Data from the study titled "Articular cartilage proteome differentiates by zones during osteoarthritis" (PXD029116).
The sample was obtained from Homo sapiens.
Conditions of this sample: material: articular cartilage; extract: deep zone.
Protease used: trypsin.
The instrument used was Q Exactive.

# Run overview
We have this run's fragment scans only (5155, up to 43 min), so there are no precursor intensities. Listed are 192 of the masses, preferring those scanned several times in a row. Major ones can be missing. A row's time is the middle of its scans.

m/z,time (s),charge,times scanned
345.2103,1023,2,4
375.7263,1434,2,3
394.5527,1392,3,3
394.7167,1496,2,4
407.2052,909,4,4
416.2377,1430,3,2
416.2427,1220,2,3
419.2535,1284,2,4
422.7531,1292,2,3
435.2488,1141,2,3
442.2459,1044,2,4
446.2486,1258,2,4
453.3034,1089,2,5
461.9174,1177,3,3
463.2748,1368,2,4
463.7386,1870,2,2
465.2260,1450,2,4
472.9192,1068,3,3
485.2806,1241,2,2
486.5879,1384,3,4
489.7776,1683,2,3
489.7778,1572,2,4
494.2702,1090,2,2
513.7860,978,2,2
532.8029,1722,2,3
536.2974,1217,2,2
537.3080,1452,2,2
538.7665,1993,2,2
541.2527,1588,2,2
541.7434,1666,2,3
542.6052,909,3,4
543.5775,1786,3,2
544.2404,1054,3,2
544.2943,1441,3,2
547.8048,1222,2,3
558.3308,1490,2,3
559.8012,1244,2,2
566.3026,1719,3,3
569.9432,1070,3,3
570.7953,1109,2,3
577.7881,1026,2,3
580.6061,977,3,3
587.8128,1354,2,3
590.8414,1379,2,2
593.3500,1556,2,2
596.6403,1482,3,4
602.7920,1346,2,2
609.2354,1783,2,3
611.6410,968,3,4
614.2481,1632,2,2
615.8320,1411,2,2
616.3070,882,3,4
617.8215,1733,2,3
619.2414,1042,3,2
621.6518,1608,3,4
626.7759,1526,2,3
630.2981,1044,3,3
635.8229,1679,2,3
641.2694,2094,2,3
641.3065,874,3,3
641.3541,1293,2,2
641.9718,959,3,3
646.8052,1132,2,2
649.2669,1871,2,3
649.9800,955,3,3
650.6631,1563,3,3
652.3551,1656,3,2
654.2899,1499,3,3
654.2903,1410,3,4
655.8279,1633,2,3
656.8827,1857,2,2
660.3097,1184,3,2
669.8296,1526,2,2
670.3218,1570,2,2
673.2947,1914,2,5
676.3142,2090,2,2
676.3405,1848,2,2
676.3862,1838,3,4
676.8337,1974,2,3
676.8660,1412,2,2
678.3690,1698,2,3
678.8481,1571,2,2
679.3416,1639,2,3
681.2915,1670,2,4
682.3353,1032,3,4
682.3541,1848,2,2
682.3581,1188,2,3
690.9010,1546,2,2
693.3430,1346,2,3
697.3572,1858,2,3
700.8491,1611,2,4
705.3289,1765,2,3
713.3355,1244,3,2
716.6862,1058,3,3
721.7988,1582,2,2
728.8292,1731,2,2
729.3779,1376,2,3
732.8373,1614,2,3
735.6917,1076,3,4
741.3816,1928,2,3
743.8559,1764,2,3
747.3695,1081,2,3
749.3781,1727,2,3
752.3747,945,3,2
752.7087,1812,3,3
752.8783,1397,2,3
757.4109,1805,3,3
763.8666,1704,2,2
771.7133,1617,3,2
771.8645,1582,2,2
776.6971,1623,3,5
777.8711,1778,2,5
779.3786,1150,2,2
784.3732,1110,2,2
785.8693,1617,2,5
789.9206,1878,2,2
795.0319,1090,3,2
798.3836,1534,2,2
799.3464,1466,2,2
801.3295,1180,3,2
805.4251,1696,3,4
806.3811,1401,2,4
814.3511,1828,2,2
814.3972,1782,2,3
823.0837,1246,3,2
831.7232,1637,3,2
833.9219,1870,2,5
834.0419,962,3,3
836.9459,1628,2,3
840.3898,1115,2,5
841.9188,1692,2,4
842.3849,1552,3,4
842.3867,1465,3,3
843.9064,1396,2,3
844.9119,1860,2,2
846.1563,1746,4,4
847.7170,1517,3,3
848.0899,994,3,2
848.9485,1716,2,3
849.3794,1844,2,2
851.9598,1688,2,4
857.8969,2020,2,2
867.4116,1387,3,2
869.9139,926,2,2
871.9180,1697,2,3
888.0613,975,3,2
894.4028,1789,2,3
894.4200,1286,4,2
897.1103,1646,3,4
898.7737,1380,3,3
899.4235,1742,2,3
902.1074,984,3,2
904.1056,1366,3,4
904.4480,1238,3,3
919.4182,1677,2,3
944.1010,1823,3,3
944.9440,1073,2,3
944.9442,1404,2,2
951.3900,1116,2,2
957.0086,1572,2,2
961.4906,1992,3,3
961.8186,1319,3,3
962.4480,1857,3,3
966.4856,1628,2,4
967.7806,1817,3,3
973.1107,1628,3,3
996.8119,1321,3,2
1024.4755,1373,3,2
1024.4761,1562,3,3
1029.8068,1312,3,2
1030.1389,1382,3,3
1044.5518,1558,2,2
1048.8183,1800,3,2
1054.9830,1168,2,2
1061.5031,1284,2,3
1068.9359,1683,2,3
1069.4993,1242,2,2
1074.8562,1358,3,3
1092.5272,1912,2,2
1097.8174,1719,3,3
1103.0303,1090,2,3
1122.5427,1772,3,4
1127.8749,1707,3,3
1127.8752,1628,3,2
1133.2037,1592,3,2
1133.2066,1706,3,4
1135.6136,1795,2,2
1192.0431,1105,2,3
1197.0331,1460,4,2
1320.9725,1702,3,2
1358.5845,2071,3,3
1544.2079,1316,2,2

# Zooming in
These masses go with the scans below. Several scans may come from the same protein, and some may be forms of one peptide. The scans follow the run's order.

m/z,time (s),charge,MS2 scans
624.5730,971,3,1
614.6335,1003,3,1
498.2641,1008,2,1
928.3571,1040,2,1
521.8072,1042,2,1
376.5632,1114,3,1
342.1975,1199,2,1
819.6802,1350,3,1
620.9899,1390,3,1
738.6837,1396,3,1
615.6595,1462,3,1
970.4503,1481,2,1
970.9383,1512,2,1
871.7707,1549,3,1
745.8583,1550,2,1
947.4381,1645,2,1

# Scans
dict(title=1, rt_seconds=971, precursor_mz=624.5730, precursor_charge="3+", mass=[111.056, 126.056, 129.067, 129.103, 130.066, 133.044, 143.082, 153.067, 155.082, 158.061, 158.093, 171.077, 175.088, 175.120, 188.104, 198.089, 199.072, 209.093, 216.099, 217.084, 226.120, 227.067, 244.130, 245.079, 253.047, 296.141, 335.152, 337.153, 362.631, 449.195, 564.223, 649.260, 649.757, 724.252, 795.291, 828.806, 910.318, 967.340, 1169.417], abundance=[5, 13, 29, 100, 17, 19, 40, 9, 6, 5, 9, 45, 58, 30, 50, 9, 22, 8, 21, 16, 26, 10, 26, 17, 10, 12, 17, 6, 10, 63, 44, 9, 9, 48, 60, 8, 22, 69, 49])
First choice: NTDEDKW[Oxidation]GDAC[Carbamidomethyl]DNC[Carbamidomethyl]R 0.90
Fragment ions:
imm. C(cam): 133.04
y1-NH3: 158.09
y1: 175.12
a2: 188.10
b2-H2O: 198.09
b2-NH3: 199.07
b2: 216.10
TD internal: 217.08
DE-H2O internal: 227.07
DK internal: 244.13
DE internal: 245.08
y2: 335.15
y5++: 362.63
y3: 449.20
y4: 564.22
y10++: 649.26
y10++ 13C: 649.76
y5: 724.25
y6: 795.29
y13++: 828.81
y7: 910.32
y8: 967.34
y9: 1169.42

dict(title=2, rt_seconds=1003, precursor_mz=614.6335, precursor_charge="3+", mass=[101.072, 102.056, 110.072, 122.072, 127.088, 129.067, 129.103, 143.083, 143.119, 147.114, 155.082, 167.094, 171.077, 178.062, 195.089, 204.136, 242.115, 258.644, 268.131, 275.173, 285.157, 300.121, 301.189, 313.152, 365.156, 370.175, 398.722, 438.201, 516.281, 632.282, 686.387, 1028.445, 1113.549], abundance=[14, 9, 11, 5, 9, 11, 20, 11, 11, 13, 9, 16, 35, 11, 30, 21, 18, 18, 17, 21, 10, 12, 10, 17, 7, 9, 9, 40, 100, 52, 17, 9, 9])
First choice: GHP[Oxidation]GPP[Oxidation]GPP[Oxidation]GEQGLP[Oxidation]GAAGK 0.65
Fragment ions:
imm. Q: 101.07
imm. E: 102.06
imm. H: 110.07
GP-CO internal: 127.09
GA internal: 129.07
y1-H2O: 129.10
AA internal: 143.08
y1: 147.11
GP internal: 155.08
a2: 167.09
P[Oxidation]G internal: 171.08
b2: 195.09
y2: 204.14
P[Oxidation]GA internal: 242.12
y6++: 258.64
P[Oxidation]GP internal: 268.13
y3: 275.17
P[Oxidation]GE internal: 300.12
P[Oxidation]GAA internal: 313.15
b4: 365.16
P[Oxidation]GAAG internal: 370.18
P[Oxidation]GPP[Oxidation]G internal: 438.20
y6: 516.28
b7: 632.28
y8: 686.39
b11: 1028.45

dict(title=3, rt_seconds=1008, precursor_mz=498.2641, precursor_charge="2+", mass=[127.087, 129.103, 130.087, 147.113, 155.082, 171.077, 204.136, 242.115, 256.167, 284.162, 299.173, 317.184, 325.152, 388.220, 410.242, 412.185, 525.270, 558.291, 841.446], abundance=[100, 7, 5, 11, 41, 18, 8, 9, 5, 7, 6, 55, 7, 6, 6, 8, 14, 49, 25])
First choice: GPP[Oxidation]GIP[Oxidation]GAP[Oxidation]GK 0.75
Fragment ions:
a2: 127.09
y1-H2O: 129.10
y1-NH3: 130.09
y1: 147.11
b2: 155.08
P[Oxidation]G internal: 171.08
y2: 204.14
P[Oxidation]GA internal: 242.12
P[Oxidation]GI internal: 284.16
y3-H2O: 299.17
y3: 317.18
b4: 325.15
y4: 388.22
P[Oxidation]GAP[Oxidation]G internal: 412.19
P[Oxidation]GIP[Oxidation]GA internal: 525.27
y6: 558.29
y9: 841.45

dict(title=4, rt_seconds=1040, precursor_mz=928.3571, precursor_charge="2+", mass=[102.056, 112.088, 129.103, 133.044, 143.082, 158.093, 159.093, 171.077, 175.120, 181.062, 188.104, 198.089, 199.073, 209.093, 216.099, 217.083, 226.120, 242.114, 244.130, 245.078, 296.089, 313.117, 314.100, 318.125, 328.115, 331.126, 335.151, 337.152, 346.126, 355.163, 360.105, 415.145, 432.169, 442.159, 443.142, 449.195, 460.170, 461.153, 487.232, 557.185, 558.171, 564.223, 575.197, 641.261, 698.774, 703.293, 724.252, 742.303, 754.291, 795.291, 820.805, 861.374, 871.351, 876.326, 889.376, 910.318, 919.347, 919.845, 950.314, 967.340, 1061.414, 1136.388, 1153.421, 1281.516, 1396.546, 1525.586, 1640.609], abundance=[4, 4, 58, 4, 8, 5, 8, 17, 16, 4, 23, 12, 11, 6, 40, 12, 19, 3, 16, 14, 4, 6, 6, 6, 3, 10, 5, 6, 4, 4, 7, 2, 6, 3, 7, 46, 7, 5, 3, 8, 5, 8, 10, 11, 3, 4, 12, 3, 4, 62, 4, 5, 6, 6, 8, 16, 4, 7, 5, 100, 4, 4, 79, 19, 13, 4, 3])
Compared with scan 1, the neutral mass is about 16.00 Da lighter. Recurring here: that scan's y1, y2, y3, y4, y5, y6, y7 and y8. Moved by the same mass, divided by the ion's charge: scan 1's y9 to 1153.42, y10++ to 641.26, y13++ to 820.81.
First choice: NTDEDKWGDAC[Carbamidomethyl]DNC[Carbamidomethyl]R 0.99
Fragment ions:
imm. E: 102.06
imm. R-NH3: 112.09
imm. C(cam): 133.04
y1-NH3: 158.09
imm. W: 159.09
y1: 175.12
a2: 188.10
b2-H2O: 198.09
b2-NH3: 199.07
b2: 216.10
TD internal: 217.08
DK internal: 244.13
DE internal: 245.08
b3-H2O: 313.12
b3-NH3: 314.10
y2-NH3: 318.13
TDE-H2O internal: 328.12
b3: 331.13
y2: 335.15
TDE internal: 346.13
DED internal: 360.11
y3-NH3: 432.17
b4-H2O: 442.16
b4-NH3: 443.14
y3: 449.20
b4: 460.17
TDED internal: 461.15
DKWG internal: 487.23
b5-H2O: 557.19
b5-NH3: 558.17
y4: 564.22
b5: 575.20
y10++: 641.26
y11++: 698.77
b6: 703.29
y5: 724.25
y12-H2O++: 754.29
y6: 795.29
y13++: 820.81
a7: 861.37
b7: 889.38
y7: 910.32
precursor-H2O++: 919.35
precursor-NH3++: 919.85
y8-NH3: 950.31
y8: 967.34
b9: 1061.41
y9-NH3: 1136.39
y9: 1153.42
y10: 1281.52
y11: 1396.55
y12: 1525.59
y13: 1640.61

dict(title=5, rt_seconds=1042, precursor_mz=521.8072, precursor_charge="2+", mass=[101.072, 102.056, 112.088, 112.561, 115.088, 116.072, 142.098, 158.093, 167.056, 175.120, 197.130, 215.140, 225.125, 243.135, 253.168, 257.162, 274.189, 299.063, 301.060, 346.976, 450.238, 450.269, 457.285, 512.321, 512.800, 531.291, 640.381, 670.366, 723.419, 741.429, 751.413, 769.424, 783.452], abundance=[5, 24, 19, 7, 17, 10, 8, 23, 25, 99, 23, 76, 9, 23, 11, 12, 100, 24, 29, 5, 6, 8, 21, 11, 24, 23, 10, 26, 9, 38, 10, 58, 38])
First choice: ELLRQQ[Deamidated]VR 0.95
Fragment ions:
imm. Q: 101.07
a1: 102.06
imm. R-NH3: 112.09
y1-NH3: 158.09
y1: 175.12
a2: 215.14
b2-H2O: 225.13
b2: 243.14
y2-NH3: 257.16
y2: 274.19
y7++: 457.29
b4: 512.32
precursor-H2O++: 512.80
y4: 531.29
b5: 640.38
y5-NH3: 670.37
a6: 741.43
b6-H2O: 751.41
b6: 769.42
y6-NH3: 783.45

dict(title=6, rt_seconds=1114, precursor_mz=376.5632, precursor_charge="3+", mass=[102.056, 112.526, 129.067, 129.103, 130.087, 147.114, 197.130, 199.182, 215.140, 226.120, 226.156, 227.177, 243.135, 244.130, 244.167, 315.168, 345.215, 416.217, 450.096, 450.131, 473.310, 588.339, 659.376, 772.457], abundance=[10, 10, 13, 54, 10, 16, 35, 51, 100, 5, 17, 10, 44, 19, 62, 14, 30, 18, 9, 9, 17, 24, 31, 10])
First choice: IIEIAN[Deamidated]KTPK 0.99
Fragment ions:
imm. E: 102.06
y1-H2O: 129.10
y1-NH3: 130.09
y1: 147.11
a2: 199.18
IE-CO internal: 215.14
y2-H2O: 226.16
b2: 227.18
IE internal: 243.14
N[Deamidated]K internal: 244.13
y2: 244.17
AN[Deamidated]K internal: 315.17
y3: 345.22
AN[Deamidated]KT internal: 416.22
y4: 473.31
y5: 588.34
y6: 659.38
y7: 772.46

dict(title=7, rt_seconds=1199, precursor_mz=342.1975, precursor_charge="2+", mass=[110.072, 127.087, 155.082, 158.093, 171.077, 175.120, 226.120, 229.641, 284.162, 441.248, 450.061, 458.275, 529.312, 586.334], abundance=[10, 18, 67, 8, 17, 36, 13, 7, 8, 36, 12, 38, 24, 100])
First choice: PGTGVPR 0.90
Fragment ions:
a2: 127.09
b2: 155.08
y1-NH3: 158.09
y1: 175.12
y5: 529.31
y6: 586.33

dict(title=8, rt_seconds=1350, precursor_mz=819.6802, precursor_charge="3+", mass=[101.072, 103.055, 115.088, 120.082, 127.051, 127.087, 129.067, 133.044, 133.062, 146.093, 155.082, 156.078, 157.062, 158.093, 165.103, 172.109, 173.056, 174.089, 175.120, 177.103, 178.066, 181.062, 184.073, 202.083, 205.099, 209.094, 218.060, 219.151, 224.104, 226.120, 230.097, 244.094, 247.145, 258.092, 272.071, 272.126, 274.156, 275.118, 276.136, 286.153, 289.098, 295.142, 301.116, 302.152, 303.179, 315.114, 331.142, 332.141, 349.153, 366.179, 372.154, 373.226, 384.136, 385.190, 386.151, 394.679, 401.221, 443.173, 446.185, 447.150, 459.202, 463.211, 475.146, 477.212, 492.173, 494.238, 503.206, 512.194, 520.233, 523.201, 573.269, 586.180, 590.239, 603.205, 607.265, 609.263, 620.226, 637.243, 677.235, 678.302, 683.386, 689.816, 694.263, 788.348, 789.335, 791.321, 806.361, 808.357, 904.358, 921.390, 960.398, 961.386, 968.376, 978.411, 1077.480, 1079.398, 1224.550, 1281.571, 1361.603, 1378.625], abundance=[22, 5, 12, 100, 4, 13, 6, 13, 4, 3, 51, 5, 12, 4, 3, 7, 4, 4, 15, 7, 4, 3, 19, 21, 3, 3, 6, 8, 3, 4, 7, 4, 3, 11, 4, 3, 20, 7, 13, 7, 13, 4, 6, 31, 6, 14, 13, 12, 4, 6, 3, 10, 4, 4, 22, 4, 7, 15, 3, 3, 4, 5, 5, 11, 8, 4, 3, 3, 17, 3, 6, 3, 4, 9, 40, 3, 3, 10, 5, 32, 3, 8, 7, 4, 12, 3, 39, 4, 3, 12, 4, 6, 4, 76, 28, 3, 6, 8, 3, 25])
First choice: [Carbamidomethyl]-GSFQC[Carbamidomethyl]GPC[Carbamidomethyl]QPGFVGDQASGC[Carbamidomethyl]QR 0.70
Fragment ions:
imm. Q: 101.07
imm. F: 120.08
GP-CO internal: 127.09
imm. C(cam): 133.04
GP internal: 155.08
y1-NH3: 158.09
GD internal: 173.06
a2: 174.09
y1: 175.12
GF-CO internal: 177.10
b2-H2O: 184.07
b2: 202.08
GF internal: 205.10
C[Carbamidomethyl]G internal: 218.06
FV-CO internal: 219.15
QP internal: 226.12
PC[Carbamidomethyl]-CO internal: 230.10
DQ internal: 244.09
FV internal: 247.15
PC[Carbamidomethyl] internal: 258.09
VGD internal: 272.13
FQ internal: 276.14
y2-NH3: 286.15
QC[Carbamidomethyl] internal: 289.10
GDQ internal: 301.12
PGF internal: 302.15
y2: 303.18
C[Carbamidomethyl]GP internal: 315.11
b3-H2O: 331.14
b3: 349.15
GDQA internal: 372.15
PC[Carbamidomethyl]Q internal: 386.15
y7-H2O++: 394.68
PGFV internal: 401.22
QC[Carbamidomethyl]GP internal: 443.17
y3-NH3: 446.19
b4-H2O: 459.20
y3: 463.21
C[Carbamidomethyl]GPC[Carbamidomethyl] internal: 475.15
b4: 477.21
y4-NH3: 503.21
y4: 520.23
SFQC[Carbamidomethyl] internal: 523.20
PGFVGD internal: 573.27
y5-NH3: 590.24
y5: 607.27
b5: 637.24
b6-NH3: 677.24
y6: 678.30
y13++: 689.82
b6: 694.26
y7-H2O: 788.35
y7-NH3: 789.34
b7: 791.32
y7: 806.36
y8-NH3: 904.36
y8: 921.39
y9-H2O: 960.40
y9-NH3: 961.39
y9: 978.41
y10: 1077.48
y11: 1224.55
y12: 1281.57
y13-NH3: 1361.60
y13: 1378.63

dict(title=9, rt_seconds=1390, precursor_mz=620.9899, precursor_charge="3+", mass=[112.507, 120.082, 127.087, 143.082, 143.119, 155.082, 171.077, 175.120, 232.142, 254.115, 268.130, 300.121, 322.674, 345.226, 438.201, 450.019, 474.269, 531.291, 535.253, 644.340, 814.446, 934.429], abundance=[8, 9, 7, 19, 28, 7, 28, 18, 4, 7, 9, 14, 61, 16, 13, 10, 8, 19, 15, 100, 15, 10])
First choice: GIP[Oxidation]GPP[Oxidation]GPP[Oxidation]GTAGLP[Oxidation]GELGR 0.30
Fragment ions:
GP-CO internal: 127.09
P[Oxidation]G-CO internal: 143.08
a2: 143.12
GP internal: 155.08
P[Oxidation]G internal: 171.08
y1: 175.12
y2: 232.14
P[Oxidation]GP internal: 268.13
P[Oxidation]GE internal: 300.12
y6++: 322.67
y3: 345.23
P[Oxidation]GPP[Oxidation]G internal: 438.20
y4: 474.27
y5: 531.29
P[Oxidation]GPP[Oxidation]GP internal: 535.25
y6: 644.34
y8: 814.45

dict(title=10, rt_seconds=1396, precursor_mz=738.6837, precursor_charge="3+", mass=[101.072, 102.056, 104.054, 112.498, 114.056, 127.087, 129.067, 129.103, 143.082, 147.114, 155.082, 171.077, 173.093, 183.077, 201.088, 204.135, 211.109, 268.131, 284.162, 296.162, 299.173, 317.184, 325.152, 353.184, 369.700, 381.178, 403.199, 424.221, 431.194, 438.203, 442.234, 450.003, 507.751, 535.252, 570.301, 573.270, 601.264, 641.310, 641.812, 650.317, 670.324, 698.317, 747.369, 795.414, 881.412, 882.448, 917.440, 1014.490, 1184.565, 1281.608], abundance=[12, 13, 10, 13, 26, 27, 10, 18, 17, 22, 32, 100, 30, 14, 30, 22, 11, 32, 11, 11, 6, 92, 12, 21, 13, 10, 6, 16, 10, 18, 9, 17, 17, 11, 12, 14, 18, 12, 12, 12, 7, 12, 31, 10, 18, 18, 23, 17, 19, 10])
First choice: EALGAVGM[Oxidation]MGPP[Oxidation]GPP[Oxidation]GPP[Oxidation]GYP[Oxidation]GK 0.40; alternatively EALGAVGMM[Oxidation]GPP[Oxidation]GPP[Oxidation]GPP[Oxidation]GYP[Oxidation]GK 0.30
The fragments leave the site open.
Fragment ions (top candidate):
GA-CO internal: 101.07
a1: 102.06
imm. M: 104.05
GP-CO internal: 127.09
GA internal: 129.07
y1-H2O: 129.10
P[Oxidation]G-CO internal: 143.08
y1: 147.11
GP internal: 155.08
P[Oxidation]G internal: 171.08
a2: 173.09
b2-H2O: 183.08
b2: 201.09
y2: 204.14
PP[Oxidation] internal: 211.11
GPP[Oxidation] internal: 268.13
b3-H2O: 296.16
y3-H2O: 299.17
y3: 317.18
GPP[Oxidation]G internal: 325.15
b4-H2O: 353.18
P[Oxidation]GPP[Oxidation] internal: 381.18
b5-H2O: 424.22
PP[Oxidation]GY internal: 431.19
P[Oxidation]GPP[Oxidation]G internal: 438.20
b5: 442.23
y10++: 507.75
PP[Oxidation]GPP[Oxidation]G internal: 535.25
P[Oxidation]GPP[Oxidation]GY internal: 601.26
y13++: 641.31
y13++ 13C: 641.81
y6: 650.32
y7: 747.37
y9: 917.44
y10: 1014.49
y12: 1184.57
y13: 1281.61

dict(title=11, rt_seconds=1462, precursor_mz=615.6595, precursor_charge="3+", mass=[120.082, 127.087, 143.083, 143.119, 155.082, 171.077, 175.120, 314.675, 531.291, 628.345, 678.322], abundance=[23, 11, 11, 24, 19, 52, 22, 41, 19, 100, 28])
First choice: GIP[Oxidation]GPP[Oxidation]GPP[Oxidation]GTAGLPGELGR 0.30
Fragment ions:
GP-CO internal: 127.09
P[Oxidation]G-CO internal: 143.08
a2: 143.12
GP internal: 155.08
P[Oxidation]G internal: 171.08
y1: 175.12
y6++: 314.68
y5: 531.29
y6: 628.35

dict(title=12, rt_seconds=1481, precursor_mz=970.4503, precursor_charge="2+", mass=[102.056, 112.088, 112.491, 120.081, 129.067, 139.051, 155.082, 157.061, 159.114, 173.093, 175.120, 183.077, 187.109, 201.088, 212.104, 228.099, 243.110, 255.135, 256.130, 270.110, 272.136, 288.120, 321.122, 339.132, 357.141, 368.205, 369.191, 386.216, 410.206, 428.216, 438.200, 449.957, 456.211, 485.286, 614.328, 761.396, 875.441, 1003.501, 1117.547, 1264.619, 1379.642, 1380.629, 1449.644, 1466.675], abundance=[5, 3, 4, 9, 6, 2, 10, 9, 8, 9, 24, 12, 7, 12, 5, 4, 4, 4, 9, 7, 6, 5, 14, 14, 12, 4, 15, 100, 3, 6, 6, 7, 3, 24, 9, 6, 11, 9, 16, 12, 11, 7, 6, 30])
First choice: EASSVSDFNQNFEVPNR 0.99
Fragment ions:
a1: 102.06
imm. R-NH3: 112.09
imm. F: 120.08
SV-CO internal: 159.11
a2: 173.09
y1: 175.12
b2-H2O: 183.08
SV internal: 187.11
b2: 201.09
PN internal: 212.10
NQ internal: 243.11
b3-H2O: 270.11
y2-NH3: 272.14
b3: 288.12
b4-H2O: 357.14
y3-H2O: 368.21
y3-NH3: 369.19
y3: 386.22
b5-H2O: 456.21
y4: 485.29
y5: 614.33
y6: 761.40
y7: 875.44
y8: 1003.50
y9: 1117.55
y10: 1264.62
y11: 1379.64
y12-NH3: 1449.64
y12: 1466.68

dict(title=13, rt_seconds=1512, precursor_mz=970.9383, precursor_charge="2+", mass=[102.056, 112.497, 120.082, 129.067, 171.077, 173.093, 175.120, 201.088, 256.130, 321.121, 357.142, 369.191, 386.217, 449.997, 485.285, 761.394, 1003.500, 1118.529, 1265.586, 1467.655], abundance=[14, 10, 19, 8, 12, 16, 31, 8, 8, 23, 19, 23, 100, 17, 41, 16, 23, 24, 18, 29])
Against scan 12, the neutral mass is about 0.98 Da heavier. The peaks in common include that scan's b2, y1, y3, y4, y6 and y8. Moved by the same mass: scan 12's y9 to 1118.53, y10 to 1265.59, y12 to 1467.66.
First choice: EASSVSDFN[Deamidated]QNFEVPNR 0.90; alternatively EASSVSDFNQN[Deamidated]FEVPNR 0.05
The fragments leave the site open.
Fragment ions (top candidate):
a1: 102.06
imm. F: 120.08
a2: 173.09
y1: 175.12
b2: 201.09
b4-H2O: 357.14
y3-NH3: 369.19
y3: 386.22
y4: 485.29
y6: 761.39
y8: 1003.50
y9: 1118.53
y10: 1265.59
y12: 1467.66

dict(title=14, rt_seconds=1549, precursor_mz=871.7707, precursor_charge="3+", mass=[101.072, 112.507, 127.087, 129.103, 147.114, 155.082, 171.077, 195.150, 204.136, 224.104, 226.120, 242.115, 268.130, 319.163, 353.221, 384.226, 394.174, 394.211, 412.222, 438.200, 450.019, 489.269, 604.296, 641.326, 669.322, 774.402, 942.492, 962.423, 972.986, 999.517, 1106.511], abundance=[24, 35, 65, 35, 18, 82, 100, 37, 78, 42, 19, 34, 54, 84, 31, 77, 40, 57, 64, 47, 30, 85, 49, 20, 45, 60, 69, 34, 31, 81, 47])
First choice: GPSGLP[Oxidation]GSP[Oxidation]GPP[Oxidation]GPP[Oxidation]GIQGPAGLDGLDGK 0.30
Fragment ions:
imm. Q: 101.07
a2: 127.09
y1-H2O: 129.10
y1: 147.11
b2: 155.08
P[Oxidation]G internal: 171.08
y2: 204.14
b3-H2O: 224.10
GPA internal: 226.12
b3: 242.12
P[Oxidation]GP internal: 268.13
y3: 319.16
a5: 384.23
b5-H2O: 394.21
b5: 412.22
P[Oxidation]GPP[Oxidation]G internal: 438.20
y5: 489.27
y6: 604.30
a8: 641.33
b8: 669.32
y8: 774.40
y10: 942.49
y21++: 972.99
y11: 999.52
b13: 1106.51

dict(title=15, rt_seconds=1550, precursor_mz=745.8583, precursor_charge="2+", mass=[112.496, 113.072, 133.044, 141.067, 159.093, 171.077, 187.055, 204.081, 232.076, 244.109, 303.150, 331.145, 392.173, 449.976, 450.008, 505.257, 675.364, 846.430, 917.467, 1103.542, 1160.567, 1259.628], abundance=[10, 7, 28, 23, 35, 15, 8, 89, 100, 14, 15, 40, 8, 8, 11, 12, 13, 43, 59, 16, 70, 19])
First choice: C[Carbamidomethyl]AVGWAGNGILC[Carbamidomethyl]GR 0.99
Fragment ions:
a1: 133.04
imm. W: 159.09
a2: 204.08
b2: 232.08
GW internal: 244.11
a3: 303.15
b3: 331.15
y3: 392.17
y4: 505.26
y6: 675.36
y8: 846.43
y9: 917.47
y10: 1103.54
y11: 1160.57
y12: 1259.63

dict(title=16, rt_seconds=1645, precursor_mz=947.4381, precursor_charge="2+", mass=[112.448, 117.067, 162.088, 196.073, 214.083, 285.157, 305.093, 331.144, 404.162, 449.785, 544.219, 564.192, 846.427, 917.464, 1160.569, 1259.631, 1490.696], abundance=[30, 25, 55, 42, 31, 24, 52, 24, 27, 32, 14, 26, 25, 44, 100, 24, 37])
First choice: [Carbamidomethyl]-SC[Carbamidomethyl]VC[Carbamidomethyl]AVGWAGNGILC[Carbamidomethyl]GR 0.40
Fragment ions:
a1: 117.07
NGI internal: 285.16
b2: 305.09
VC[Carbamidomethyl]A internal: 331.14
b3: 404.16
b4: 564.19
y8: 846.43
y9: 917.46
y11: 1160.57
y12: 1259.63
y14: 1490.70

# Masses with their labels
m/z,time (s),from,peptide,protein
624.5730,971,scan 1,NTDEDKW[Oxidation]GDAC[Carbamidomethyl]DNC[Carbamidomethyl]R,COMP
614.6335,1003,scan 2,GHP[Oxidation]GPP[Oxidation]GPP[Oxidation]GEQGLP[Oxidation]GAAGK (uncertain),"COL11A1, if the peptide is right"
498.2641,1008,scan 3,GPP[Oxidation]GIP[Oxidation]GAP[Oxidation]GK (uncertain),"COL9A3, if the peptide is right"
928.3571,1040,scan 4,NTDEDKWGDAC[Carbamidomethyl]DNC[Carbamidomethyl]R,COMP
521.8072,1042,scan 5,ELLRQQ[Deamidated]VR,COMP
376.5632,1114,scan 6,IIEIAN[Deamidated]KTPK,MNDA
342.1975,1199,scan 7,PGTGVPR,IQCN
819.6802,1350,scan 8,[Carbamidomethyl]-GSFQC[Carbamidomethyl]GPC[Carbamidomethyl]QPGFVGDQASGC[Carbamidomethyl]QR (uncertain),"COMP, if the peptide is right"
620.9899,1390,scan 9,GIP[Oxidation]GPP[Oxidation]GPP[Oxidation]GTAGLP[Oxidation]GELGR (only a guess),"COL9A1, if the peptide is right"
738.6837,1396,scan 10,EALGAVGM[Oxidation]MGPP[Oxidation]GPP[Oxidation]GPP[Oxidation]GYP[Oxidation]GK (only a guess),"COL9A2, if the peptide is right"
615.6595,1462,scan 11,GIP[Oxidation]GPP[Oxidation]GPP[Oxidation]GTAGLPGELGR (only a guess),"COL9A1, if the peptide is right"
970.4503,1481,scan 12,EASSVSDFNQNFEVPNR,MNDA
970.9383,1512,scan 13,EASSVSDFN[Deamidated]QNFEVPNR (site uncertain),MNDA
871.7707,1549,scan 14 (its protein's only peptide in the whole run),GPSGLP[Oxidation]GSP[Oxidation]GPP[Oxidation]GPP[Oxidation]GIQGPAGLDGLDGK (only a guess),"COL16A1, if the peptide is right (rests on one peptide)"
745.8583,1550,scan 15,C[Carbamidomethyl]AVGWAGNGILC[Carbamidomethyl]GR,COMP
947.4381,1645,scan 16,[Carbamidomethyl]-SC[Carbamidomethyl]VC[Carbamidomethyl]AVGWAGNGILC[Carbamidomethyl]GR (only a guess),"COMP, if the peptide is right"

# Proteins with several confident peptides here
- Scans 1, 4, 5 and 15: 3 peptides of Cartilage oligomeric matrix protein (COMP, P49747). These scans cover residues 50-57, 255-268 and 338-352 of its 757 residues. Scans 8 and 16 may belong here too.
- Scans 6, 12 and 13: 2 peptides of Myeloid cell nuclear differentiation antigen (MNDA, P41218). These scans cover residues 282-308 of its 407 residues.